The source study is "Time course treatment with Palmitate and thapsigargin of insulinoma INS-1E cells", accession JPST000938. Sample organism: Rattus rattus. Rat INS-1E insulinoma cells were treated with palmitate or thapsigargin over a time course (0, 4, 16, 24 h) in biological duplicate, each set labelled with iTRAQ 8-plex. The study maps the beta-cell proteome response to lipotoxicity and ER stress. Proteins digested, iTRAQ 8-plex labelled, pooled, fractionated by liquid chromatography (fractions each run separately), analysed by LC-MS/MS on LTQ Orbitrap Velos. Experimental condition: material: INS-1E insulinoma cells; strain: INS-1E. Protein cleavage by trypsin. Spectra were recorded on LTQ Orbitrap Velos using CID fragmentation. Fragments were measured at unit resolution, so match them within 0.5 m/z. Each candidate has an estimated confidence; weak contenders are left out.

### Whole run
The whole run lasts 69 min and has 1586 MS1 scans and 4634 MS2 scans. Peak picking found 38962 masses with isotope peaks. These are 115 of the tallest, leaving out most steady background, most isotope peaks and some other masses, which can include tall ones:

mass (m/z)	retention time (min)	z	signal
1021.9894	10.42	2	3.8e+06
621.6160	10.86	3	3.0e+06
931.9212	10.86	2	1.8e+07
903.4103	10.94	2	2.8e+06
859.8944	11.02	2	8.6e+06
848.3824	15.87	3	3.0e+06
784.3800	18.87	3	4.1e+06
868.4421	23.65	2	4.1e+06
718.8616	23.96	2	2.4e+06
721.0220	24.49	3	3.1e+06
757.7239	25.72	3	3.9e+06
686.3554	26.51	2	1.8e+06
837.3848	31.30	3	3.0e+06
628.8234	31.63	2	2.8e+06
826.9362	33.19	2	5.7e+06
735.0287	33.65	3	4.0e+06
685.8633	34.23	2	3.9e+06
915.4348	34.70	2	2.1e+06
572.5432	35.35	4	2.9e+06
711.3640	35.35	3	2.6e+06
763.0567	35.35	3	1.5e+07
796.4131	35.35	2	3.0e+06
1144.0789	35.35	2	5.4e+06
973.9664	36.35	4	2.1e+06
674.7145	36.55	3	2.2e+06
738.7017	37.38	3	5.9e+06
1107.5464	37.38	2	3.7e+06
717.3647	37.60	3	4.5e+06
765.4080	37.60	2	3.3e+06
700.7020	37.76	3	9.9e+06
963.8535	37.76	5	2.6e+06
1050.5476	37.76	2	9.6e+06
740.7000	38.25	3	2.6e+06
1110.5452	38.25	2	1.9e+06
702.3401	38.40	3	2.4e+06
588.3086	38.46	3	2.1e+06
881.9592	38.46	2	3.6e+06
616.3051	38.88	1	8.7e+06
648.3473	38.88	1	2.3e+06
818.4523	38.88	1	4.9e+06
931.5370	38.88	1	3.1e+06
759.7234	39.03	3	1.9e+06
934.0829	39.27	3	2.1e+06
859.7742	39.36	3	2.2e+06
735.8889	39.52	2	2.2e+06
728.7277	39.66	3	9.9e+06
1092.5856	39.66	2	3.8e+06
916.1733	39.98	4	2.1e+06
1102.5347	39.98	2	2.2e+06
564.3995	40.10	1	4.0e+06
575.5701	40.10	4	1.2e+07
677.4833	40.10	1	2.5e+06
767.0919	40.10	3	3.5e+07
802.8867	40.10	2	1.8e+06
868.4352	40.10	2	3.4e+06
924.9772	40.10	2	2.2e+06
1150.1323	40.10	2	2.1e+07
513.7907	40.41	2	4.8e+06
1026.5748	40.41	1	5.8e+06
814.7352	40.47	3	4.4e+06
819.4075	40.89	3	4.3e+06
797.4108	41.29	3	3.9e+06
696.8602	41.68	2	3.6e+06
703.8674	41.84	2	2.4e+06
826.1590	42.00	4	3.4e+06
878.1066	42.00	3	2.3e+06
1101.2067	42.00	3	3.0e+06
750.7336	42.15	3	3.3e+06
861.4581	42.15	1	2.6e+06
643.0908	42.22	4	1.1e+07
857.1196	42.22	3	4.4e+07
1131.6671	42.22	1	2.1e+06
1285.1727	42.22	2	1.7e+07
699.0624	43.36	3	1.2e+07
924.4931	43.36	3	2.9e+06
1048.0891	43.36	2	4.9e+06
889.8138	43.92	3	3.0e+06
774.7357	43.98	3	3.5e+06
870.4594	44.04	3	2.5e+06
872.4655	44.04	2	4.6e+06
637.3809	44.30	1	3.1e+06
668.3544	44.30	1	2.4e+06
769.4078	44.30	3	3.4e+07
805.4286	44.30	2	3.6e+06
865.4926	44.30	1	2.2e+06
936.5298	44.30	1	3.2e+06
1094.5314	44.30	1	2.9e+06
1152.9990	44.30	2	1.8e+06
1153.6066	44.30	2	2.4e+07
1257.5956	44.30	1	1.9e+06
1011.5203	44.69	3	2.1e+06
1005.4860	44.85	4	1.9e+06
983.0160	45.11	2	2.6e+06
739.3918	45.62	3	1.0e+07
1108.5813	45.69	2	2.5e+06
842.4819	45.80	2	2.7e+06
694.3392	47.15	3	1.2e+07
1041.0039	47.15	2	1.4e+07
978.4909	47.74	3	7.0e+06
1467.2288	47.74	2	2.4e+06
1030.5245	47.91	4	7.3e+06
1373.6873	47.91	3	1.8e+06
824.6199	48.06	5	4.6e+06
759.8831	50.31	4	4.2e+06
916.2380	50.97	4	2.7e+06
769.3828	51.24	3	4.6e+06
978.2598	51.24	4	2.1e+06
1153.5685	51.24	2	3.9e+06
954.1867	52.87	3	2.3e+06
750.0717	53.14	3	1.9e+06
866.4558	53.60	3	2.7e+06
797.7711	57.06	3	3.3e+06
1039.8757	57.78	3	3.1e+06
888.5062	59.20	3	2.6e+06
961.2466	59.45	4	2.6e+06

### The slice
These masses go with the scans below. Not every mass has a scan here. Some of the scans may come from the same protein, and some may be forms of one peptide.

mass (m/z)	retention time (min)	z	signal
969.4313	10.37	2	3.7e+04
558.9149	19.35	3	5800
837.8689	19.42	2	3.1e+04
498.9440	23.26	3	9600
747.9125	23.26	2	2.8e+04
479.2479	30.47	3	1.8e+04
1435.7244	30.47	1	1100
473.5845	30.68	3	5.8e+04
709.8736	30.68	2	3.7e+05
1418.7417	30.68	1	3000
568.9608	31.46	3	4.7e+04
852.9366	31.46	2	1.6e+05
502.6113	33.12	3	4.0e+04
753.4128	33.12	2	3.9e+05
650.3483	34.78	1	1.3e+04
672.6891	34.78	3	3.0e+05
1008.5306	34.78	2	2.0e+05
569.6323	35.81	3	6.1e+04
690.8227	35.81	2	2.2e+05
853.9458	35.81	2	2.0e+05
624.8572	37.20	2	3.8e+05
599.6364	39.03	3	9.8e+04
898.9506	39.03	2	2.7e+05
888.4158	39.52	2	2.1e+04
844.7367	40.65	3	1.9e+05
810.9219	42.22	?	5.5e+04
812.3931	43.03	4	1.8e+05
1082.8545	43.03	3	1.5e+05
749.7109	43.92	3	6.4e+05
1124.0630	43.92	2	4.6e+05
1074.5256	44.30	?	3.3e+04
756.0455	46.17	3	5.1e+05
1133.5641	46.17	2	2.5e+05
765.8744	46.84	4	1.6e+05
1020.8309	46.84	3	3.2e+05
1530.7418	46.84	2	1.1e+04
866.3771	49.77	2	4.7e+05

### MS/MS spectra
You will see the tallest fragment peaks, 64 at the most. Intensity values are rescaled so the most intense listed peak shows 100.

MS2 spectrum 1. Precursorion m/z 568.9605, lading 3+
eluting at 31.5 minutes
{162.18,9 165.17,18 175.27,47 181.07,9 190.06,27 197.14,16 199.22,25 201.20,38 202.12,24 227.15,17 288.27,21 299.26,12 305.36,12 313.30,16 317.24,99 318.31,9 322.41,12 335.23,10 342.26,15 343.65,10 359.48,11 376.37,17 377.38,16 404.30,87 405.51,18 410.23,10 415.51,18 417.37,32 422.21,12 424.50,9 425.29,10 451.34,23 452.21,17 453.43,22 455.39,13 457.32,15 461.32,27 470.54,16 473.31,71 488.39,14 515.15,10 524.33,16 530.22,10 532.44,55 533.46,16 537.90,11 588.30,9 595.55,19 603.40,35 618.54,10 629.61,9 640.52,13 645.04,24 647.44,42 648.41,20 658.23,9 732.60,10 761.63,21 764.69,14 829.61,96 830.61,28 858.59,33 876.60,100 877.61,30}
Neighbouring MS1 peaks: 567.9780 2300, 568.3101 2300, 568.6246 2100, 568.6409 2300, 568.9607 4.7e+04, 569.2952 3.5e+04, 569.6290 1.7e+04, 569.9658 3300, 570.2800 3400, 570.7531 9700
Annotation: 175.27 y1; 288.27 y2; 417.37 y3; 488.39 y4; 603.40 y5; 732.60 y6; 829.61 y7; 415.51 y7 2+; 404.30 b1; 461.32 b2; 647.44 b4; 761.63 b6; 876.60 b7; 645.04 b11 2+; 376.37 a1; 532.44 a3; 648.41 b4 isotope; 830.61 y7 isotope; 877.61 b7 isotope
Possible peptides:
1. (+304.21)-VGVSGGDPEDAEIR, very strong, 99%
Source protein: alpha-1,2-Mannosidase (Man1a2, D3ZR49, Rattus norvegicus)

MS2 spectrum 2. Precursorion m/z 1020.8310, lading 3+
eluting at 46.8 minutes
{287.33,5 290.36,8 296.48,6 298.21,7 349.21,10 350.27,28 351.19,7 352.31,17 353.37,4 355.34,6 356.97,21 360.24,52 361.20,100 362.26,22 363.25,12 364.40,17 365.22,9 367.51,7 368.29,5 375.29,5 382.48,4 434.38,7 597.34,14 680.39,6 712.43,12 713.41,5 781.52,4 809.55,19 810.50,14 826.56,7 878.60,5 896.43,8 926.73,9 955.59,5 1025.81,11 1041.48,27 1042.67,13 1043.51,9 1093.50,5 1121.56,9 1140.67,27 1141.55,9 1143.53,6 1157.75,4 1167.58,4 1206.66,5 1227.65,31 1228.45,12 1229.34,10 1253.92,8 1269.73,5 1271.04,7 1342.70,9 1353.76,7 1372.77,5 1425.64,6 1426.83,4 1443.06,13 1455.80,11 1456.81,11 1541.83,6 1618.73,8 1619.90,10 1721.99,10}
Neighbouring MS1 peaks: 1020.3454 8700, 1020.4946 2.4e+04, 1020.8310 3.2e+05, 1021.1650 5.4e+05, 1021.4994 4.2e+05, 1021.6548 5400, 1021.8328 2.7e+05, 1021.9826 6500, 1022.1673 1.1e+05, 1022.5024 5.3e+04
Annotation: 290.36 y2; 361.20 y3; 597.34 y5; 712.43 y6; 356.97 y6 2+; 926.73 y8; 1041.48 y9; 1140.67 y10; 1227.65 y11; 1455.80 y13; 1618.73 y14; 434.38 b1; 680.39 b3; 809.55 b4; 1157.75 b7; 878.60 b5-H2O; 1353.76 b9-H2O; 781.52 a4; 362.26 y3 isotope; 713.41 y6 isotope; 1042.67 y9 isotope; 1141.55 y10 isotope; 1456.81 y13 isotope; 1619.90 y14 isotope
Possible peptides:
1. (+304.21)-EVFESM(+15.99)NLTAYDLSVDTLDVHADR, very strong, 99%
Source protein: AMP deaminase 2 (Ampd2, Q02356, Rattus norvegicus)

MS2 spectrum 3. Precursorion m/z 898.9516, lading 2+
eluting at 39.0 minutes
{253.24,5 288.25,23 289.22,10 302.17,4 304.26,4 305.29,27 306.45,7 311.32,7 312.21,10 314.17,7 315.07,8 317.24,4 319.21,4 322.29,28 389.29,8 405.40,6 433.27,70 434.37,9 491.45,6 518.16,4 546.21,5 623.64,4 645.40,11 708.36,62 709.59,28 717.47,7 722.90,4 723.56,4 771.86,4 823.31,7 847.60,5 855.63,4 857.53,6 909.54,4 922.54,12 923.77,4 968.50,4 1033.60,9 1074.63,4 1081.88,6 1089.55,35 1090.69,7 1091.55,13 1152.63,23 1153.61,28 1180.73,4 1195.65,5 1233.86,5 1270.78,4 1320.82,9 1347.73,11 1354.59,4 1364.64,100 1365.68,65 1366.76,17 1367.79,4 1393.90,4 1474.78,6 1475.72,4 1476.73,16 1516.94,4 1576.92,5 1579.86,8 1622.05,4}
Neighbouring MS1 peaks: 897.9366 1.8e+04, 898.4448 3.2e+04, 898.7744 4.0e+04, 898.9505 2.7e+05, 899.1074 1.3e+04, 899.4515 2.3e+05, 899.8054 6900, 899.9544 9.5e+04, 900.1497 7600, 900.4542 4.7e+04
Annotation: 288.25 y2; 708.36 y6; 823.31 y7; 922.54 y8; 1152.63 y10; 1364.64 y12; 433.27 b1; 645.40 b3; 1089.55 b7; 1033.60 y9-H2O; 857.53 b5-H2O; 405.40 a1; 847.60 a5; 434.37 b1 isotope; 1090.69 b7 isotope; 1365.68 y12 isotope
Possible peptides:
1. (+304.21)-QPDTEVDGFSELR, very strong, 99%
Source protein: Poly [ADP-ribose] polymerase 1 (Parp1, P27008, Rattus norvegicus)

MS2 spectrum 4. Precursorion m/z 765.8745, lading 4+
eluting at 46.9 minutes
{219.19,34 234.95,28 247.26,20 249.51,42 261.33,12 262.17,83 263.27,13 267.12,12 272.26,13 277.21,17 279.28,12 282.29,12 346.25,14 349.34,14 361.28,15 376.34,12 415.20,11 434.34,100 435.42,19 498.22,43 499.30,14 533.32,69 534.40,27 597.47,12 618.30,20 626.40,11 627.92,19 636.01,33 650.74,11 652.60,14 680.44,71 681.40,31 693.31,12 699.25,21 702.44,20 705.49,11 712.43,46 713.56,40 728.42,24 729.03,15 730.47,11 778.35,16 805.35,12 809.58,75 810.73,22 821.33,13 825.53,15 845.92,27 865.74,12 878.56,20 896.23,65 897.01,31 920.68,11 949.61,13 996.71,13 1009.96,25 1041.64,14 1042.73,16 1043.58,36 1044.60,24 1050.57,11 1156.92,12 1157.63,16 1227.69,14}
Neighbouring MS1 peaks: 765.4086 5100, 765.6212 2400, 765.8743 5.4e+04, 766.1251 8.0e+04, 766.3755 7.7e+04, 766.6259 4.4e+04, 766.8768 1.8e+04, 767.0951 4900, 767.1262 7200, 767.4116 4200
Same neutral mass as scan 2, at another charge and at about the same time. The peaks in common include that scan's b3, b4, b7, y3, y5, y6, y9 and y11.
Annotation: 361.28 y3; 498.22 y4; 597.47 y5; 712.43 y6; 825.53 y7; 1041.64 y9; 1227.69 y11; 728.42 y13 2+; 896.23 y16 2+; 434.34 b1; 533.32 b2; 680.44 b3; 809.58 b4; 1043.58 b6; 1157.63 b7; 878.56 b5-H2O; 435.42 b1 isotope; 499.30 y4 isotope; 534.40 b2 isotope; 681.40 b3 isotope; 810.73 b4 isotope; 1044.60 b6 isotope
Possible peptides:
1. (+304.21)-EVFESM(+15.99)NLTAYDLSVDTLDVHADR, very strong, 99%
Source protein: AMP deaminase 2 (Ampd2, Q02356, Rattus norvegicus)

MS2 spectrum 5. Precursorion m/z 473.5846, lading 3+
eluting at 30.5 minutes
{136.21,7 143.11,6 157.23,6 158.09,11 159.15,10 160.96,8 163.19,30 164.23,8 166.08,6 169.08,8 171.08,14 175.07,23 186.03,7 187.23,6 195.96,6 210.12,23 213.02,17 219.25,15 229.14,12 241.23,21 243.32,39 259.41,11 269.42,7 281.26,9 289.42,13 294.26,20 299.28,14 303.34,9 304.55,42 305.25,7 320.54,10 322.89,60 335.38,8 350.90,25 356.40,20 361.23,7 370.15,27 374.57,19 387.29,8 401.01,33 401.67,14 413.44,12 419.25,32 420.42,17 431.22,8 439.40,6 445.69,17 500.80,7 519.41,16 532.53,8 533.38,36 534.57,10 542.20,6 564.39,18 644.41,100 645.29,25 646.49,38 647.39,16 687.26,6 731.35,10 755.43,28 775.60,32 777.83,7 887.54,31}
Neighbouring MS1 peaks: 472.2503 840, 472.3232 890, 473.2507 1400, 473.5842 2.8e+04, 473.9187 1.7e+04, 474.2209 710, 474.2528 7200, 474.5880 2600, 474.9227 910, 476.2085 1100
Annotation: 175.07 y1; 419.25 y3; 644.41 y5; 322.89 y5 2+; 387.29 y6 2+; 533.38 b2; 646.49 b3; 775.60 b4; 157.23 y1-H2O; 755.43 y6-H2O; 534.57 b2 isotope; 645.29 y5 isotope; 647.39 b3 isotope
Possible peptides:
1. (+304.21)-DILEPQDER, very strong, 98%
Source protein: Lipopolysaccharide-responsive and beige-like anchor protein (Lrba, A0A0G2JYR4, Rattus norvegicus)

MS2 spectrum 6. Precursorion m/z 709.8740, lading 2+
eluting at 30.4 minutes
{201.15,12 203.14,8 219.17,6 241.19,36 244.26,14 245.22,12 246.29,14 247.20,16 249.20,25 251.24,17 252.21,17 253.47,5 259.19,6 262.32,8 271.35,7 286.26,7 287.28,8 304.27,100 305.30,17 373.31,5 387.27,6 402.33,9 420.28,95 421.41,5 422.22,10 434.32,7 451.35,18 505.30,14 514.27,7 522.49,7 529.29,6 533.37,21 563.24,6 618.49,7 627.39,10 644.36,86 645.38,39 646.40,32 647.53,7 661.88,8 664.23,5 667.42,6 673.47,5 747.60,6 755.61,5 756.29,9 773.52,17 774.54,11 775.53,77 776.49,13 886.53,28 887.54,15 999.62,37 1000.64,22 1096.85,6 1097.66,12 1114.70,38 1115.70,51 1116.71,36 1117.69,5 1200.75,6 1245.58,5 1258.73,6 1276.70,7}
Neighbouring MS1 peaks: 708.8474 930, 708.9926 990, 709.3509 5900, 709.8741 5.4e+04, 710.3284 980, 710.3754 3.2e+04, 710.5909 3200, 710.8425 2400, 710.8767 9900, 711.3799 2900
Same neutral mass as scan 5, at another charge and at about the same time. Recurring here: scan 5's b2, b4, y5 and y6 2+.
Annotation: 304.27 y2; 644.36 y5; 773.52 y6; 387.27 y6 2+; 886.53 y7; 999.62 y8; 420.28 b1; 533.37 b2; 775.53 b4; 1000.64 b6; 1115.70 b7; 286.26 y2-H2O; 287.28 y2-NH3; 402.33 y3-NH3; 529.29 y4-H2O; 627.39 y5-NH3; 756.29 y6-NH3; 1097.66 b7-H2O; 505.30 a2; 618.49 a3; 747.60 a4; 421.41 b1 isotope; 645.38 y5 isotope; 774.54 y6 isotope; 776.49 b4 isotope; 887.54 y7 isotope; 1116.71 b7 isotope
Possible peptides:
1. (+304.21)-DILEPQDER, very strong, 99%
Source protein: Lipopolysaccharide-responsive and beige-like anchor protein (Lrba, A0A0G2JYR4, Rattus norvegicus)

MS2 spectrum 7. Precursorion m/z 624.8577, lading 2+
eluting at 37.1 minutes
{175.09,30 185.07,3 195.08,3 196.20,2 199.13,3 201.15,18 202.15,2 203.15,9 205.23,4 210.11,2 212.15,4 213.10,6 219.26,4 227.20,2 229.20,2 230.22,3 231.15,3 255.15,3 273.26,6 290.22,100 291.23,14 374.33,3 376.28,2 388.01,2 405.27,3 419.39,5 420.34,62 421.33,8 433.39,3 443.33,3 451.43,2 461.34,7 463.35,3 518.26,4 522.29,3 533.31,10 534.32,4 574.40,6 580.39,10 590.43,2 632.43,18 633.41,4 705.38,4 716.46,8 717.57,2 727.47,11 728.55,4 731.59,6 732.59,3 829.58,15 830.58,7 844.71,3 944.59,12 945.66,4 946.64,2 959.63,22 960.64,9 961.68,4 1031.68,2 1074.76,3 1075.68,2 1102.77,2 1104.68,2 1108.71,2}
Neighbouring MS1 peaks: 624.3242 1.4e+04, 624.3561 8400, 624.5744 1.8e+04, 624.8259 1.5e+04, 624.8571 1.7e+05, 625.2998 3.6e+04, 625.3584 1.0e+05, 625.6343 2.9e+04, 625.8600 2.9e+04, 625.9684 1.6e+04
Annotation: 175.09 y1; 290.22 y2; 405.27 y3; 518.26 y4; 716.46 y6; 829.58 y7; 420.34 b1; 533.31 b2; 632.43 b3; 731.59 b4; 844.71 b5; 959.63 b6; 1074.76 b7; 273.26 y2-NH3; 421.33 b1 isotope; 534.32 b2 isotope; 633.41 b3 isotope; 717.57 y6 isotope; 732.59 b4 isotope; 830.58 y7 isotope; 960.64 b6 isotope
Possible peptides:
1. (+304.21)-DLVVIDDR, very strong, 99%
Source protein: FIG4 phosphoinositide 5-phosphatase (Fig4, A6KTC8, Rattus norvegicus)

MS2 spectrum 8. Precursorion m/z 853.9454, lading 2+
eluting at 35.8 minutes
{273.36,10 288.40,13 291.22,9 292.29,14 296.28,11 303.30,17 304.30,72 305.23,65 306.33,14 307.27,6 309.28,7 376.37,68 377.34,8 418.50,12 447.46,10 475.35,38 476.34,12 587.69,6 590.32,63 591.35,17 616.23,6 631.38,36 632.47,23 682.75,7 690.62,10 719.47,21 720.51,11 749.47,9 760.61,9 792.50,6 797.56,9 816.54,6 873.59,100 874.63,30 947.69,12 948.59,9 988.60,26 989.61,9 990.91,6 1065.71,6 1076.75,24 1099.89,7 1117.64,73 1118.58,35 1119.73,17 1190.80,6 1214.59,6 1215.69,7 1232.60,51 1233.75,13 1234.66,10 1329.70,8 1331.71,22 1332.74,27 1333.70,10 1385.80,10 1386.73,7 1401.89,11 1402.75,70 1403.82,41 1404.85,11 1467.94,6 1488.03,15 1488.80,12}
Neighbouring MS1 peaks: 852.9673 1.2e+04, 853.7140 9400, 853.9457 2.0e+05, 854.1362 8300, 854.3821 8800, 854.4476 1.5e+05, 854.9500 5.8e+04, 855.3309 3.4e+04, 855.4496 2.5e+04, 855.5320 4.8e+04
Annotation: 288.40 y2; 631.38 y5; 760.61 y6; 873.59 y7; 988.60 y8; 1117.64 y9; 1232.60 y10; 1331.71 y11; 376.37 b1; 475.35 b2; 590.32 b3; 719.47 b4; 947.69 b6; 1076.75 b7; 1190.80 b8; 1214.59 y10-H2O; 1215.69 y10-NH3; 816.54 b5-H2O; 1402.75 b10-NH3; 447.46 a2; 377.34 b1 isotope; 476.34 b2 isotope; 591.35 b3 isotope; 720.51 b4 isotope; 874.63 y7 isotope; 948.59 b6 isotope; 989.61 y8 isotope; 1118.58 y9 isotope; 1233.75 y10 isotope; 1403.82 b10-NH3 isotope
Possible peptides:
1. (+304.21)-AVDEDLENQTLR, very strong, 99%
Source protein: Kinesin-associated protein 3 (Kifap3, A0A0G2K0P1, Rattus norvegicus)

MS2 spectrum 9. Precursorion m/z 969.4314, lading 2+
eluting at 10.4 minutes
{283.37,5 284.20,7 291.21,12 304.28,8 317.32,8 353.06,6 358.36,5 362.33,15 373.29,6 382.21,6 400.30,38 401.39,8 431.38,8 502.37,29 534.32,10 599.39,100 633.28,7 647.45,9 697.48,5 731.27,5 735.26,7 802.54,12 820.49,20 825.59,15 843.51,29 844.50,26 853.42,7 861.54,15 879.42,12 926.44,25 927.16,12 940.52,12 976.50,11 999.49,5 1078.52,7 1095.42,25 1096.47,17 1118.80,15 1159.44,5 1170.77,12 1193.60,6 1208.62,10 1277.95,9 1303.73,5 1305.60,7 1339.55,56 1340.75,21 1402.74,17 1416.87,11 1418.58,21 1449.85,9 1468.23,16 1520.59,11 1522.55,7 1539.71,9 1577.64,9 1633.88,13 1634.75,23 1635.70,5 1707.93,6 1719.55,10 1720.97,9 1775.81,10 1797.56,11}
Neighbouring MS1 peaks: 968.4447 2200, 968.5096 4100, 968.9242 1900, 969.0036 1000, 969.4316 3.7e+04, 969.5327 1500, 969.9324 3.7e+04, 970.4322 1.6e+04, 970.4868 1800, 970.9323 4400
Annotation: 400.30 y4; 599.39 y7; 843.51 y9; 1418.58 y15; 362.33 b1; 820.49 b7; 1095.42 b9; 1339.55 b11; 1635.70 b15; 382.21 y4-H2O; 697.48 y8-NH3; 940.52 y10-H2O; 502.37 b3-H2O; 802.54 b7-H2O; 1078.52 b9-NH3; 1520.59 b14-H2O; 1096.47 b9 isotope
Possible peptides:
1. (+304.21)-GGTGGGEC(+57.02)DEDGAAPAGR, strong, 90%
Source protein: RCG29101 (Fam241a, A6HVM7, Rattus norvegicus)

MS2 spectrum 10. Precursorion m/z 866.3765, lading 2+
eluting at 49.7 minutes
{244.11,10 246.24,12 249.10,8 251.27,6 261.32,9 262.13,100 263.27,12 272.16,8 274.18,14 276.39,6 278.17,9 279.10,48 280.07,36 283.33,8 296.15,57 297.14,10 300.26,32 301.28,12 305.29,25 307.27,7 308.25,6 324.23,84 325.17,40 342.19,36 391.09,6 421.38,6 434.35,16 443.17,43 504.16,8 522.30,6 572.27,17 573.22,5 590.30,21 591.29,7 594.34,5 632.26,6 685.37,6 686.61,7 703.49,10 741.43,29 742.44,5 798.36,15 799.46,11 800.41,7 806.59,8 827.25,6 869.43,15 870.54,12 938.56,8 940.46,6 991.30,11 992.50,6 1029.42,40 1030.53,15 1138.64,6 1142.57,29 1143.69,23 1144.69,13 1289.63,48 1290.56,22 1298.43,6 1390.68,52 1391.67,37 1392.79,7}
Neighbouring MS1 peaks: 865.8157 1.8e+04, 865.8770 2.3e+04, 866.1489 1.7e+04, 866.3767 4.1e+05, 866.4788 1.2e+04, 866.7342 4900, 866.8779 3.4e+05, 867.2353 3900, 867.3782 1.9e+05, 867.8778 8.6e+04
Annotation: 342.19 y2; 443.17 y3; 590.30 y4; 703.49 y5; 991.30 y8; 1138.64 y9; 1298.43 y10; 434.35 b1; 594.34 b2; 741.43 b3; 798.36 b4; 869.43 b5; 1029.42 b6; 1142.57 b7; 1289.63 b8; 1390.68 b9; 324.23 y2-H2O; 572.27 y4-H2O; 685.37 y5-H2O; 591.29 y4 isotope; 742.44 b3 isotope; 992.50 y8 isotope; 1030.53 b6 isotope; 1143.69 b7 isotope; 1290.56 b8 isotope; 1391.67 b9 isotope
Possible peptides:
1. (+304.21)-EC(+57.02)FGAC(+57.02)LFTC(+57.02)Y, very strong, 99%
Source protein: Clathrin heavy chain 1 (Cltc, P11442, Rattus norvegicus)

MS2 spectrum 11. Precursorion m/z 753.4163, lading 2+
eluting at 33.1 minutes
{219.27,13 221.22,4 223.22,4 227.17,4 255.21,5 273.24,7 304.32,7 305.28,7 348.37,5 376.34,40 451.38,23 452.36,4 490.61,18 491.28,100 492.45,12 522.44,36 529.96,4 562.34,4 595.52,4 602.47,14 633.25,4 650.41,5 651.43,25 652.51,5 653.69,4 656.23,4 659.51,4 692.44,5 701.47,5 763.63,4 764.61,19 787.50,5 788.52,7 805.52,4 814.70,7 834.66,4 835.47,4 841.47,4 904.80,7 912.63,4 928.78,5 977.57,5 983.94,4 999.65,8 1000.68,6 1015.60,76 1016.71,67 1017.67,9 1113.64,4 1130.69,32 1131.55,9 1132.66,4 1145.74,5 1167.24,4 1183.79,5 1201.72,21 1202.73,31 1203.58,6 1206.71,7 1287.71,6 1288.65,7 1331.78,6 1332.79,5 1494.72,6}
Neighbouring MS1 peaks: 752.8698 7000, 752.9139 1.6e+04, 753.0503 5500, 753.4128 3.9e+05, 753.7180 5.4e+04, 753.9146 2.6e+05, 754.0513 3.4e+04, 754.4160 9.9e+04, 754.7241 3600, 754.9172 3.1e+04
Annotation: 602.47 y5; 701.47 y6; 814.70 y7; 1015.60 y9; 1130.69 y10; 376.34 b1; 491.28 b2; 692.44 b4; 805.52 b5; 1145.74 b8; 1331.78 b10; 273.24 y2-NH3; 1113.64 y10-NH3; 787.50 b5-H2O; 788.52 b5-NH3; 999.65 b7-H2O; 348.37 a1; 492.45 b2 isotope; 1131.55 y10 isotope; 1332.79 b10 isotope
Possible peptides:
1. (+304.21)-AN(+0.98)SNLVLQADR, very strong, 98%
Source protein: U5 small nuclear ribonucleoprotein 200 kDa helicase (Snrnp200, F1LNJ2, Rattus norvegicus)

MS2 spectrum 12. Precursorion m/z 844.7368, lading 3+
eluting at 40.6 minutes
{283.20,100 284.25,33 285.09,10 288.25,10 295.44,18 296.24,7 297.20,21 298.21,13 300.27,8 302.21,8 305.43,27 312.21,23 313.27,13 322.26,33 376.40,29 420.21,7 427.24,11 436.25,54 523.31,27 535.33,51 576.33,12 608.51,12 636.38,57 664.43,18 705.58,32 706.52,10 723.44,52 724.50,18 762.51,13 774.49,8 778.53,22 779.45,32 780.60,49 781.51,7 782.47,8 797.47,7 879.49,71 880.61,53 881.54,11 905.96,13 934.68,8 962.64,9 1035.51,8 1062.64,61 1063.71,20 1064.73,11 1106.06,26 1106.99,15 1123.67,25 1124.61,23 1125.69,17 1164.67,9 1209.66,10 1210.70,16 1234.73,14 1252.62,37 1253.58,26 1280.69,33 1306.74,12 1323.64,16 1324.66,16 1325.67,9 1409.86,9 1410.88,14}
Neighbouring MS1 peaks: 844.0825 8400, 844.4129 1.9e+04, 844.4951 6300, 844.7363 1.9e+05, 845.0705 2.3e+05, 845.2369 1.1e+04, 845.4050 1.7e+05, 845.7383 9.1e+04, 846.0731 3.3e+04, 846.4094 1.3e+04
Annotation: 322.26 y2; 436.25 y3; 535.33 y4; 664.43 y5; 779.45 y6; 1123.67 y9; 1252.62 y10; 1323.64 y11; 376.40 b1; 523.31 b2; 636.38 b3; 723.44 b4; 780.60 b5; 1062.64 b8; 1209.66 b9; 1280.69 b10; 1409.86 b11; 705.58 b11 2+; 1106.06 b18 2+; 608.51 a3; 762.51 b5-H2O or b12 2+; 724.50 b4 isotope; 781.51 b5 isotope; 1063.71 b8 isotope; 1124.61 y9 isotope; 1253.58 y10 isotope; 1324.66 y11 isotope
Possible peptides:
1. (+304.21)-AM(+15.99)LSGPGQFAENETN(+0.98)EVNFR, moderate, 70%
2. (+304.21)-AM(+15.99)LSGPGQFAEN(+0.98)ETNEVNFR, very weak, 25%
Source protein: Elongin-C (Eloc, P83941, Rattus norvegicus)

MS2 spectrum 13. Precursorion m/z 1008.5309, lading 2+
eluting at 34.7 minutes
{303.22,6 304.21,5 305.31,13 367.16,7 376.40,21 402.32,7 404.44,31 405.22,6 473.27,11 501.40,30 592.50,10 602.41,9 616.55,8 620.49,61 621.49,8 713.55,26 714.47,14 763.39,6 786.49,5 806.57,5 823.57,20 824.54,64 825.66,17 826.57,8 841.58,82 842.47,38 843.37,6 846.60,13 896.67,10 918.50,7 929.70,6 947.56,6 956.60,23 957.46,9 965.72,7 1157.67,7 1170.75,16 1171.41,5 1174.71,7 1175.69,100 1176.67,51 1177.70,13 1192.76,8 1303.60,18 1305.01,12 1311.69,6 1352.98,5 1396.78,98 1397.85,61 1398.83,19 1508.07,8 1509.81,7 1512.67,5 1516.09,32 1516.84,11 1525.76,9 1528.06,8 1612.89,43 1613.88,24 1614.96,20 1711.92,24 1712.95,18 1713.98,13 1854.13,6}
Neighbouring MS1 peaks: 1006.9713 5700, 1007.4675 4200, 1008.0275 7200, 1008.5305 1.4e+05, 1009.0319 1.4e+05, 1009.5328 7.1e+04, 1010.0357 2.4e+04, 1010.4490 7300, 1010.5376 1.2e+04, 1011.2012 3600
Annotation: 303.22 y2; 402.32 y3; 501.40 y4; 616.55 y5; 713.55 y6; 841.58 y7; 956.60 y8; 1170.75 y10; 1396.78 y12; 1525.76 y13; 763.39 y13 2+; 1612.89 y14; 404.44 b1; 620.49 b3; 846.60 b5; 947.56 b6; 1175.69 b8; 1614.96 b12; 823.57 y7-H2O; 824.54 y7-NH3; 602.41 b3-H2O; 929.70 b6-H2O; 1157.67 b8-H2O; 376.40 a1; 592.50 a3; 621.49 b3 isotope; 714.47 y6 isotope; 825.66 y7-NH3 isotope; 842.47 y7 isotope; 957.46 y8 isotope; 1176.67 b8 isotope; 1397.85 y12 isotope; 1613.88 y14 isotope
Possible peptides:
1. (+304.21)-VSEPETIDQPDVVQR, very strong, 99%
Source protein: ARFGEF family member 3 (Arfgef3, A0A8I5ZMK5, Rattus norvegicus)

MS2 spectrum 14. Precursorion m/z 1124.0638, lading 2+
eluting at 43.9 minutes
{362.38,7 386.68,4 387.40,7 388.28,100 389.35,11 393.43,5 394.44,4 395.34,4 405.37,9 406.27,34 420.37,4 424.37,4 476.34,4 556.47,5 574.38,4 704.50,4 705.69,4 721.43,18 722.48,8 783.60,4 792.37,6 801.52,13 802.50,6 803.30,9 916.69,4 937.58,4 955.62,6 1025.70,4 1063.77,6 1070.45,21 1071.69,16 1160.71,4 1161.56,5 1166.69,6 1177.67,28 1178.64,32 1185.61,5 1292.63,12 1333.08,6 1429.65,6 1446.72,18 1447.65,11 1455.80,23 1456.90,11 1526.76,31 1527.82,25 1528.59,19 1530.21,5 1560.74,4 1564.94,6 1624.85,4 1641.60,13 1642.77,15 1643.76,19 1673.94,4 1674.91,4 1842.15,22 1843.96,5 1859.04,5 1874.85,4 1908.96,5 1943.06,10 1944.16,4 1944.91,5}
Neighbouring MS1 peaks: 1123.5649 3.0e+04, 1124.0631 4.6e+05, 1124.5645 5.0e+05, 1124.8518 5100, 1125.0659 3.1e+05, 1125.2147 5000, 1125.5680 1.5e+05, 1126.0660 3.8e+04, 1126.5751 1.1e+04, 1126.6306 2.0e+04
Annotation: 574.38 y5; 801.52 y7; 1177.67 y10; 1292.63 y11; 1455.80 y12; 1526.76 y13; 1641.60 y14; 406.27 b1; 721.43 b4; 792.37 b5; 955.62 b6; 1070.45 b7; 1446.72 b10; 1560.74 b11; 1673.94 b12; 1944.91 b15; 556.47 y5-H2O; 783.60 y7-H2O; 1160.71 y10-NH3; 1624.85 y14-NH3; 476.34 b2-NH3; 937.58 b6-H2O; 1166.69 b8-H2O; 1429.65 b10-NH3; 722.48 b4 isotope; 802.50 y7 isotope; 1447.65 b10 isotope; 1456.90 y12 isotope; 1527.82 y13 isotope; 1642.77 y14 isotope; 1674.91 b12 isotope
Possible peptides:
1. (+304.21)-TSIDAYDNFDNISLAQR, very strong, 99%
Source protein: Clathrin heavy chain 1 (Cltc, P11442, Rattus norvegicus)

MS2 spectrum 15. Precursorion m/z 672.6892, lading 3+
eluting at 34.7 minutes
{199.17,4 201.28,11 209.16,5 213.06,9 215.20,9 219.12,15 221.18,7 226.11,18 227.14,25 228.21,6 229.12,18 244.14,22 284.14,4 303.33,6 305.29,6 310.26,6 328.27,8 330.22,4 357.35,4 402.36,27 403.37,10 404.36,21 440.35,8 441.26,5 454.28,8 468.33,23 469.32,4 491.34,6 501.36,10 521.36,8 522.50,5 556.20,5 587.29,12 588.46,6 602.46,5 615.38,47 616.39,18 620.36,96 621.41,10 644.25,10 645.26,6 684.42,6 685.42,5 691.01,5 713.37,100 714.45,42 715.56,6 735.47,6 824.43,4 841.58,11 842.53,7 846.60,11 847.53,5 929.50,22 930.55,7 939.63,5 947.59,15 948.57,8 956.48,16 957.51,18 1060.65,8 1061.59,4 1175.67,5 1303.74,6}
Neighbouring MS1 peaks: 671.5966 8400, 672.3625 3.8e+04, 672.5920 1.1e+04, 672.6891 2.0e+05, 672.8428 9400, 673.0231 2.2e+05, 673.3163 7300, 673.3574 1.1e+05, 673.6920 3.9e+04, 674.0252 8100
The same neutral mass as scan 13, in a different charge state and at about the same time. Shared peaks include scan 13's b6, b8, y2, y3, y4, y6, y7 and y8.
Annotation: 303.33 y2; 402.36 y3; 501.36 y4; 713.37 y6; 357.35 y6 2+; 841.58 y7; 956.48 y8; 404.36 b1; 491.34 b2; 620.36 b3; 846.60 b5; 947.59 b6; 1060.65 b7; 1175.67 b8; 1303.74 b9; 824.43 y7-NH3; 602.46 b3-H2O; 929.50 b6-H2O; 403.37 y3 isotope; 621.41 b3 isotope; 714.45 y6 isotope; 842.53 y7 isotope; 847.53 b5 isotope; 930.55 b6-H2O isotope; 948.57 b6 isotope; 1061.59 b7 isotope
Possible peptides:
1. (+304.21)-VSEPETIDQPDVVQR, very strong, 99%
Source protein: ARFGEF family member 3 (Arfgef3, A0A8I5ZMK5, Rattus norvegicus)

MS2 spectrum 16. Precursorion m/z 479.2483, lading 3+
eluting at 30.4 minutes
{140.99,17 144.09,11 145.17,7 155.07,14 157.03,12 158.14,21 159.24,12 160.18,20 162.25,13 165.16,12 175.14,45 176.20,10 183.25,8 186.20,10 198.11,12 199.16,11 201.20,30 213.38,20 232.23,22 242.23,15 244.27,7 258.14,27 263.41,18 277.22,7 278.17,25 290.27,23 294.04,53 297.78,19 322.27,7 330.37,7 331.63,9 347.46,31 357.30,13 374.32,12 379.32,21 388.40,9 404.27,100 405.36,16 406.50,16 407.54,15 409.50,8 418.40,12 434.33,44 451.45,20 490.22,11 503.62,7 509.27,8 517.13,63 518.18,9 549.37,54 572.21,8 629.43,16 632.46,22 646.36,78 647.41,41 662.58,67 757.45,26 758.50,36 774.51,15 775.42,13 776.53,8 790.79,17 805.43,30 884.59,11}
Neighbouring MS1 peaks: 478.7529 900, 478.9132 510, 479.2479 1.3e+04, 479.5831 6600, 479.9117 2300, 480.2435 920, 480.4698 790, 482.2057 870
Annotation: 175.14 y1; 290.27 y2; 404.27 y3; 646.36 y5; 774.51 y6; 434.33 b1; 549.37 b2; 662.58 b3; 517.13 b6 2+; 158.14 y1-NH3; 757.45 y6-NH3; 451.45 b5-H2O 2+; 405.36 y3 isotope; 647.41 y5 isotope
Possible peptides:
1. (+304.21)-EDLQELNDR, very strong, 99%
Source protein: Prelamin-A/C (Lmna, P48679, Rattus norvegicus)

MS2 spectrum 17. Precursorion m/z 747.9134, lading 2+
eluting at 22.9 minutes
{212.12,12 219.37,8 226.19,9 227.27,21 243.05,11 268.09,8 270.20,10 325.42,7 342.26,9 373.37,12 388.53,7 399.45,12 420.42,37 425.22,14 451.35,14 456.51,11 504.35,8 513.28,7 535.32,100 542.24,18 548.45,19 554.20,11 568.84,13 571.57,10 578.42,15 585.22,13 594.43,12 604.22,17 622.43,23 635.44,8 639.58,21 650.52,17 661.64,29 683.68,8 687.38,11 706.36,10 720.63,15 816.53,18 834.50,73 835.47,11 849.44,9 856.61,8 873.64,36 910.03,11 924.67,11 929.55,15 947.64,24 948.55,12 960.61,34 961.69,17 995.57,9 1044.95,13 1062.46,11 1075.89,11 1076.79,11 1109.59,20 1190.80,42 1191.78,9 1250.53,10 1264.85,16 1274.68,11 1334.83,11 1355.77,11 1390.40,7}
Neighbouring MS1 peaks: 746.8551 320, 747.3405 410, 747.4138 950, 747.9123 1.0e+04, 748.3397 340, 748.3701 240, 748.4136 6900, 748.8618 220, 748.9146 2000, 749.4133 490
Annotation: 451.35 y1; 548.45 y2; 661.64 y3; 873.64 y5; 960.61 y6; 1075.89 y7; 420.42 b1; 535.32 b2; 622.43 b3; 834.50 b5; 947.64 b6; 856.61 y5-NH3; 816.53 b5-H2O; 929.55 b6-H2O; 594.43 a3; 835.47 b5 isotope; 948.55 b6 isotope; 961.69 y6 isotope
Possible peptides:
1. (+304.21)-DDSPDLPK(+304.21), very strong, 99%
Source protein: Albumin (ALB, P02769, Bos taurus), a common contaminant

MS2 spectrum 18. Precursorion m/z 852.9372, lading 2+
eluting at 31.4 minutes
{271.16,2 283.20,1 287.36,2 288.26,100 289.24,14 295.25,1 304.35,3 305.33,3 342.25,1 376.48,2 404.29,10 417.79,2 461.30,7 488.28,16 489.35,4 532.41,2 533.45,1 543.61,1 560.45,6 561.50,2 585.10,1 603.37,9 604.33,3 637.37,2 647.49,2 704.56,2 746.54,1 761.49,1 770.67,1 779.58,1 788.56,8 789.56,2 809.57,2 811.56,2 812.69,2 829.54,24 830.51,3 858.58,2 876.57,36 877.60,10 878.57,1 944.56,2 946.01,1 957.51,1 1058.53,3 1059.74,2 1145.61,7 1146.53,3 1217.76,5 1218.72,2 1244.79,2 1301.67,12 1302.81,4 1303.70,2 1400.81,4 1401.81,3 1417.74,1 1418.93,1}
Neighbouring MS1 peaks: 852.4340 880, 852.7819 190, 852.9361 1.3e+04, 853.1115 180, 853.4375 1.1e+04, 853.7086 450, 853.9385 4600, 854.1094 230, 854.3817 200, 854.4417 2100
Same neutral mass as scan 1, in a different charge state and at about the same time. The peaks in common include that scan's b1, b2, b4, b7, y2, y4, y5 and y7.
Annotation: 288.26 y2; 488.28 y4; 603.37 y5; 829.54 y7; 1058.53 y10; 1145.61 y11; 1301.67 y13; 404.29 b1; 461.30 b2; 560.45 b3; 647.49 b4; 876.57 b7; 1217.76 b10; 1417.74 b12; 271.16 y2-NH3; 1400.81 b12-NH3; 489.35 y4 isotope; 561.50 b3 isotope; 604.33 y5 isotope; 830.51 y7 isotope; 877.60 b7 isotope; 1146.53 y11 isotope; 1218.72 b10 isotope; 1302.81 y13 isotope; 1401.81 b12-NH3 isotope
Possible peptides:
1. (+304.21)-VGVSGGDPEDAEIR, very strong, 99%
Source protein: alpha-1,2-Mannosidase (Man1a2, D3ZR49, Rattus norvegicus)

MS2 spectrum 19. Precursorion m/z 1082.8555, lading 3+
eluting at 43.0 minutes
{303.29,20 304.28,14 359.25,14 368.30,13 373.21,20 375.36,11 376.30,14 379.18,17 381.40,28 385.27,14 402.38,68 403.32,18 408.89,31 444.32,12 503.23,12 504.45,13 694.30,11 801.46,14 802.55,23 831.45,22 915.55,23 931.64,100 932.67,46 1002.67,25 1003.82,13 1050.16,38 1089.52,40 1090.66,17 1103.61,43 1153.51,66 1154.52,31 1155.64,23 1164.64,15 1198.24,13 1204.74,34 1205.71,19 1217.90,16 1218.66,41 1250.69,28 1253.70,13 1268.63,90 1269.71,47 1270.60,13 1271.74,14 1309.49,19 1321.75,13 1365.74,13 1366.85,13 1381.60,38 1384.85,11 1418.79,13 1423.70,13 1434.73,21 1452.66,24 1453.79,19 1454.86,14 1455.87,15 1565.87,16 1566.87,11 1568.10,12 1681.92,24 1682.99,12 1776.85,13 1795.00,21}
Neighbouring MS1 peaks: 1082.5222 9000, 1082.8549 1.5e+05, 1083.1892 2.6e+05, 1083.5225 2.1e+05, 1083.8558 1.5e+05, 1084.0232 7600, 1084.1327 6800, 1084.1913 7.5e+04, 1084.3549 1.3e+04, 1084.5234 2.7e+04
Annotation: 303.29 y2; 402.38 y3; 503.23 y4; 1153.51 y10; 1268.63 y11; 1381.60 y12; 1681.92 y15; 408.89 b4 2+; 931.64 b5; 1103.61 b7; 1218.66 b8; 1365.74 b9; 1565.87 b11; 385.27 y3-NH3; 1250.69 y11-H2O; 1271.74 y23-H2O 2+; 1384.85 y25-H2O 2+; 1434.73 b10-H2O or y13-H2O; 1452.66 y13 or b10; 1776.85 b13-H2O or y16-H2O; 1795.00 b13 or y16; 403.32 y3 isotope; 932.67 b5 isotope; 1154.52 y10 isotope; 1269.71 y11 isotope; 1366.85 b9 isotope; 1566.87 b11 isotope; 1682.99 y15 isotope
Possible peptides:
1. (+304.21)-RLLEDGDDFSLNDALDSSNSM(+15.99)QTVQR, very strong, 99%
Source protein: Keratin, type I cytoskeletal 18 (Krt18, Q5BJY9, Rattus norvegicus) (or a close relative)

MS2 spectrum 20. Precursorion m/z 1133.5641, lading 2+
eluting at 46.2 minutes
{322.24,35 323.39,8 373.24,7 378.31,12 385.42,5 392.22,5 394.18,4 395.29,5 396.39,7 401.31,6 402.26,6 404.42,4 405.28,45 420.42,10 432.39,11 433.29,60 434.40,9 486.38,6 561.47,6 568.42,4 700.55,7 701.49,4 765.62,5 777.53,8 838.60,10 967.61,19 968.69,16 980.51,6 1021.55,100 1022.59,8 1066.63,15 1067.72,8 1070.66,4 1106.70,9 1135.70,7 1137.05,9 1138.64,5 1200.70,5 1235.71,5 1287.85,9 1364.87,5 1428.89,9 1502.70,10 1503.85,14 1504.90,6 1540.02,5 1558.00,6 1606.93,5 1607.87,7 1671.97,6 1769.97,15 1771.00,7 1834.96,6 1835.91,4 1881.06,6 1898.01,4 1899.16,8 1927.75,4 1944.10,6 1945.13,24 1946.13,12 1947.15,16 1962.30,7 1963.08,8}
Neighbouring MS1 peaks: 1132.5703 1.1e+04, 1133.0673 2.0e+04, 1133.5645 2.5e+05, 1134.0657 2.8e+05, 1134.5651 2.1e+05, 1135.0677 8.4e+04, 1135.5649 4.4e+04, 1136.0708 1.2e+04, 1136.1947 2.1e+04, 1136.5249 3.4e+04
Annotation: 322.24 y2; 980.51 y8; 1200.70 y10; 1428.89 y12; 1558.00 y13; 433.29 b1; 838.60 b4; 967.61 b5; 1066.63 b6; 1502.70 b10; 1945.13 b14; 1106.70 b7-NH3; 405.28 a1; 568.42 a2; 434.40 b1 isotope; 1067.72 b6 isotope; 1946.13 b14 isotope
Possible peptides:
1. (+304.21)-QYLEEVGYTDTILDM(+15.99)R, very strong, 99%
Source protein: Striatin 4 (Strn4, A0A8I6AK86, Rattus norvegicus)

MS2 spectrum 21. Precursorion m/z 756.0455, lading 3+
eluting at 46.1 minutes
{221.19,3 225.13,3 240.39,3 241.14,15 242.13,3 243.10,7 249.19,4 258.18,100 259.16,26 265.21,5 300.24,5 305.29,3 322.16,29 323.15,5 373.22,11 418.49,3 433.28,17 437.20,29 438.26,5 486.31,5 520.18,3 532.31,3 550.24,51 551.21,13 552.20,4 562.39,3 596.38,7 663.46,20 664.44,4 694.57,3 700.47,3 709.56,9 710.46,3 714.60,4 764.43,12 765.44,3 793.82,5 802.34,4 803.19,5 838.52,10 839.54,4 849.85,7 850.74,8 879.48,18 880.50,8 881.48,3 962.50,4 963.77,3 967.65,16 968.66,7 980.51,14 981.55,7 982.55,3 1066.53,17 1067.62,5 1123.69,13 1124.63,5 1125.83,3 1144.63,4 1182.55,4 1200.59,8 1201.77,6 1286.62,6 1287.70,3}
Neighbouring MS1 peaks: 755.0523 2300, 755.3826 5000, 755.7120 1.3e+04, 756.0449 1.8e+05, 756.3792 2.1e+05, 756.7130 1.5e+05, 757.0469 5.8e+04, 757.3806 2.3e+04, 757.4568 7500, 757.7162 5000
Same neutral mass as scan 20, in a different charge state and at about the same time. Shared peaks include that scan's b1, b4, b5, b6, y2, y8 and y10.
Annotation: 322.16 y2; 437.20 y3; 550.24 y4; 663.46 y5; 764.43 y6; 879.48 y7; 980.51 y8; 1200.59 y10; 433.28 b1; 596.38 b2; 709.56 b3; 838.52 b4; 967.65 b5; 1066.53 b6; 1123.69 b7; 1286.62 b8; 694.57 b9 2+; 532.31 y4-H2O; 962.50 y8-H2O; 1182.55 y10-H2O; 438.26 y3 isotope; 551.21 y4 isotope; 664.44 y5 isotope; 710.46 b3 isotope; 765.44 y6 isotope; 839.54 b4 isotope; 880.50 y7 isotope; 968.66 b5 isotope; 981.55 y8 isotope; 1067.62 b6 isotope; 1124.63 b7 isotope; 1201.77 y10 isotope; 1287.70 b8 isotope
Possible peptides:
1. (+304.21)-QYLEEVGYTDTILDM(+15.99)R, very strong, 99%
Source protein: Striatin 4 (Strn4, A0A8I6AK86, Rattus norvegicus)

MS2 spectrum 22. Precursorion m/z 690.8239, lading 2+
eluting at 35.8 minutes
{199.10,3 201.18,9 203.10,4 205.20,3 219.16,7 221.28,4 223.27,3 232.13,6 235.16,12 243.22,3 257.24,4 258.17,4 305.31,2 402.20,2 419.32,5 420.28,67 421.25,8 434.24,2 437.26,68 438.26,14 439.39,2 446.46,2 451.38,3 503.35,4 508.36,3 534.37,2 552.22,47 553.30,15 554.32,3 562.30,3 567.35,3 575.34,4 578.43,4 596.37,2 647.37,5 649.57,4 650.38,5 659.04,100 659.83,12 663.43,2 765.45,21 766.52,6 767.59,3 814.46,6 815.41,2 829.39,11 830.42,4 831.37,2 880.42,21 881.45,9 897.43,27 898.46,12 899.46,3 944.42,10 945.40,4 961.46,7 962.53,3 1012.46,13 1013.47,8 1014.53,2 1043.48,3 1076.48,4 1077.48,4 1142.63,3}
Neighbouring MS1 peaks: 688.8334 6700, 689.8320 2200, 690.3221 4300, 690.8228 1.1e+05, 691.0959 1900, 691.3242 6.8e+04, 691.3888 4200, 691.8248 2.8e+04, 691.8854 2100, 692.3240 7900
Annotation: 437.26 y3; 552.22 y4; 814.46 y6; 961.46 y7; 420.28 b1; 567.35 b2; 829.39 b4; 944.42 b5; 257.24 y2-NH3; 419.32 y3-H2O; 534.37 y4-H2O; 650.38 y5-NH3; 421.25 b1 isotope; 438.26 y3 isotope; 553.30 y4 isotope; 815.41 y6 isotope; 830.42 b4 isotope; 945.40 b5 isotope; 962.53 y7 isotope
Possible peptides:
1. (+304.21)-DM(+15.99)FDDYVR, strong, 95%
Source protein: Carbohydrate-responsive element-binding protein (Mlxipl, Q8VIP2, Rattus norvegicus)

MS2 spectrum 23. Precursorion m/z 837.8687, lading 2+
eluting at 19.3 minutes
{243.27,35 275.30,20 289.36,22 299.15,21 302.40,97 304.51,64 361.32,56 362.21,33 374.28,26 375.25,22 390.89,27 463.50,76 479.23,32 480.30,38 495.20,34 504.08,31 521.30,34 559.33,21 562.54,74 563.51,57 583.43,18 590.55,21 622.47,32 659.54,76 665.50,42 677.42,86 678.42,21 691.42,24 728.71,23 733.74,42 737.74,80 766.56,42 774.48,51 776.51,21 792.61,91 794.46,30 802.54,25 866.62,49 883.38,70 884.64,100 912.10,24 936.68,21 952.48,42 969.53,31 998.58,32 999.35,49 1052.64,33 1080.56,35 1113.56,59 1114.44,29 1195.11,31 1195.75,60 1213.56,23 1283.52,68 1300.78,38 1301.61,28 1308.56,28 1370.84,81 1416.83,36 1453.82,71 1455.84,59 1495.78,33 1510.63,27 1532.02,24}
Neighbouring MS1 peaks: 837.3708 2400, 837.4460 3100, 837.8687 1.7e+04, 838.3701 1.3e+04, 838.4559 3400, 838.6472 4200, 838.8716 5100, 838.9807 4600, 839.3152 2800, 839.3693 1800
Annotation: 480.30 y3; 883.38 y6; 998.58 y7; 1113.56 y8; 1283.52 y10; 463.50 b2; 562.54 b3; 677.42 b4; 792.61 b5; 952.48 b6; 1080.56 b7; 1195.75 b8; 659.54 b4-H2O; 678.42 b4 isotope; 1114.44 y8 isotope
Possible peptides:
1. (+304.21)-SAVDDC(+57.02)QDSW(+31.99)R, strong, 85%
Source protein: 6-phosphogluconate dehydrogenase, decarboxylating (Pgd, P85968, Rattus norvegicus)

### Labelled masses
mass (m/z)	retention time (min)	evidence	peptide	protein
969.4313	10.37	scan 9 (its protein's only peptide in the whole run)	(+304.21)-GGTGGGEC(+57.02)DEDGAAPAGR	Fam241a (rests on one peptide)
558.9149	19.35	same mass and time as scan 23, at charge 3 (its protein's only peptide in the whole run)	(+304.21)-SAVDDC(+57.02)QDSW(+31.99)R	Pgd (rests on one peptide)
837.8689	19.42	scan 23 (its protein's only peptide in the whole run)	(+304.21)-SAVDDC(+57.02)QDSW(+31.99)R	Pgd (rests on one peptide)
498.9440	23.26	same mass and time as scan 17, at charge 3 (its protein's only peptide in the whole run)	(+304.21)-DDSPDLPK(+304.21)	ALB of Bos taurus, a contaminant (rests on one peptide)
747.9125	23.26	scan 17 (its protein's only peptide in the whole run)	(+304.21)-DDSPDLPK(+304.21)	ALB of Bos taurus, a contaminant (rests on one peptide)
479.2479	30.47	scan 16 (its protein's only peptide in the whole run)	(+304.21)-EDLQELNDR	Lmna (rests on one peptide)
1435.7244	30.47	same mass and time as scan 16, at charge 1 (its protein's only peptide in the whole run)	(+304.21)-EDLQELNDR	Lmna (rests on one peptide)
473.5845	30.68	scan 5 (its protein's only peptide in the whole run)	(+304.21)-DILEPQDER	Lrba (rests on one peptide)
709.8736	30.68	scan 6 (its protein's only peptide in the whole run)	(+304.21)-DILEPQDER	Lrba (rests on one peptide)
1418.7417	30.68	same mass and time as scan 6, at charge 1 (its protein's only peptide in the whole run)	(+304.21)-DILEPQDER	Lrba (rests on one peptide)
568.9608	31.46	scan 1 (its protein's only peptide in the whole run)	(+304.21)-VGVSGGDPEDAEIR	Man1a2 (rests on one peptide)
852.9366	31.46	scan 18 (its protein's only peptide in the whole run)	(+304.21)-VGVSGGDPEDAEIR	Man1a2 (rests on one peptide)
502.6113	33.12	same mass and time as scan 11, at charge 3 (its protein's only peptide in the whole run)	(+304.21)-AN(+0.98)SNLVLQADR	Snrnp200 (rests on one peptide)
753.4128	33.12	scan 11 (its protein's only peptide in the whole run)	(+304.21)-AN(+0.98)SNLVLQADR	Snrnp200 (rests on one peptide)
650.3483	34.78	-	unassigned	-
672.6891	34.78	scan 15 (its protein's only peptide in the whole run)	(+304.21)-VSEPETIDQPDVVQR	Arfgef3 (rests on one peptide)
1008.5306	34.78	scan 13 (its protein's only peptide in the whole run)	(+304.21)-VSEPETIDQPDVVQR	Arfgef3 (rests on one peptide)
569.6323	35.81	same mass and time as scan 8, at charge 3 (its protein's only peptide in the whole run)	(+304.21)-AVDEDLENQTLR	Kifap3 (rests on one peptide)
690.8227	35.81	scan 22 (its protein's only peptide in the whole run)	(+304.21)-DM(+15.99)FDDYVR	Mlxipl (rests on one peptide)
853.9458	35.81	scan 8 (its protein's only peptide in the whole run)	(+304.21)-AVDEDLENQTLR	Kifap3 (rests on one peptide)
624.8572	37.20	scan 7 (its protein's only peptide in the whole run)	(+304.21)-DLVVIDDR	Fig4 (rests on one peptide)
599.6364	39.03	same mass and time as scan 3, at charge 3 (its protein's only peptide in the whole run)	(+304.21)-QPDTEVDGFSELR	Parp1 (rests on one peptide)
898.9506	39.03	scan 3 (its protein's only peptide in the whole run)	(+304.21)-QPDTEVDGFSELR	Parp1 (rests on one peptide)
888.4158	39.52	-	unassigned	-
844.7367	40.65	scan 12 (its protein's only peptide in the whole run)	(+304.21)-AM(+15.99)LSGPGQFAENETN(+0.98)EVNFR (site uncertain)	Eloc (rests on one peptide)
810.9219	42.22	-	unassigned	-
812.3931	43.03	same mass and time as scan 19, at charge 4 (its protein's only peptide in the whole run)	(+304.21)-RLLEDGDDFSLNDALDSSNSM(+15.99)QTVQR	Krt18 (or a close relative) (rests on one peptide)
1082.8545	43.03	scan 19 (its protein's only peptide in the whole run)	(+304.21)-RLLEDGDDFSLNDALDSSNSM(+15.99)QTVQR	Krt18 (or a close relative) (rests on one peptide)
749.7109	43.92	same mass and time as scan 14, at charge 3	(+304.21)-TSIDAYDNFDNISLAQR	Cltc
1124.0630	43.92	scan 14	(+304.21)-TSIDAYDNFDNISLAQR	Cltc
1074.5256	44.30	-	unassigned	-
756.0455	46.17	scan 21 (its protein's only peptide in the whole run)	(+304.21)-QYLEEVGYTDTILDM(+15.99)R	Strn4 (rests on one peptide)
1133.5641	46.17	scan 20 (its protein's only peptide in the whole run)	(+304.21)-QYLEEVGYTDTILDM(+15.99)R	Strn4 (rests on one peptide)
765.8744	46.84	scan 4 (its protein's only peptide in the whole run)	(+304.21)-EVFESM(+15.99)NLTAYDLSVDTLDVHADR	Ampd2 (rests on one peptide)
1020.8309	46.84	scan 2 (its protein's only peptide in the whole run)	(+304.21)-EVFESM(+15.99)NLTAYDLSVDTLDVHADR	Ampd2 (rests on one peptide)
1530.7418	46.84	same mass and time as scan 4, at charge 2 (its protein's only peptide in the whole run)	(+304.21)-EVFESM(+15.99)NLTAYDLSVDTLDVHADR	Ampd2 (rests on one peptide)
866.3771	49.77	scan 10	(+304.21)-EC(+57.02)FGAC(+57.02)LFTC(+57.02)Y	Cltc

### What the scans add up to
- Scans 10 and 14: 2 peptides of Clathrin heavy chain 1 (Cltc, P11442, Rattus norvegicus). These scans cover residues 1482-1498 and 1564-1574 of its 1675 residues.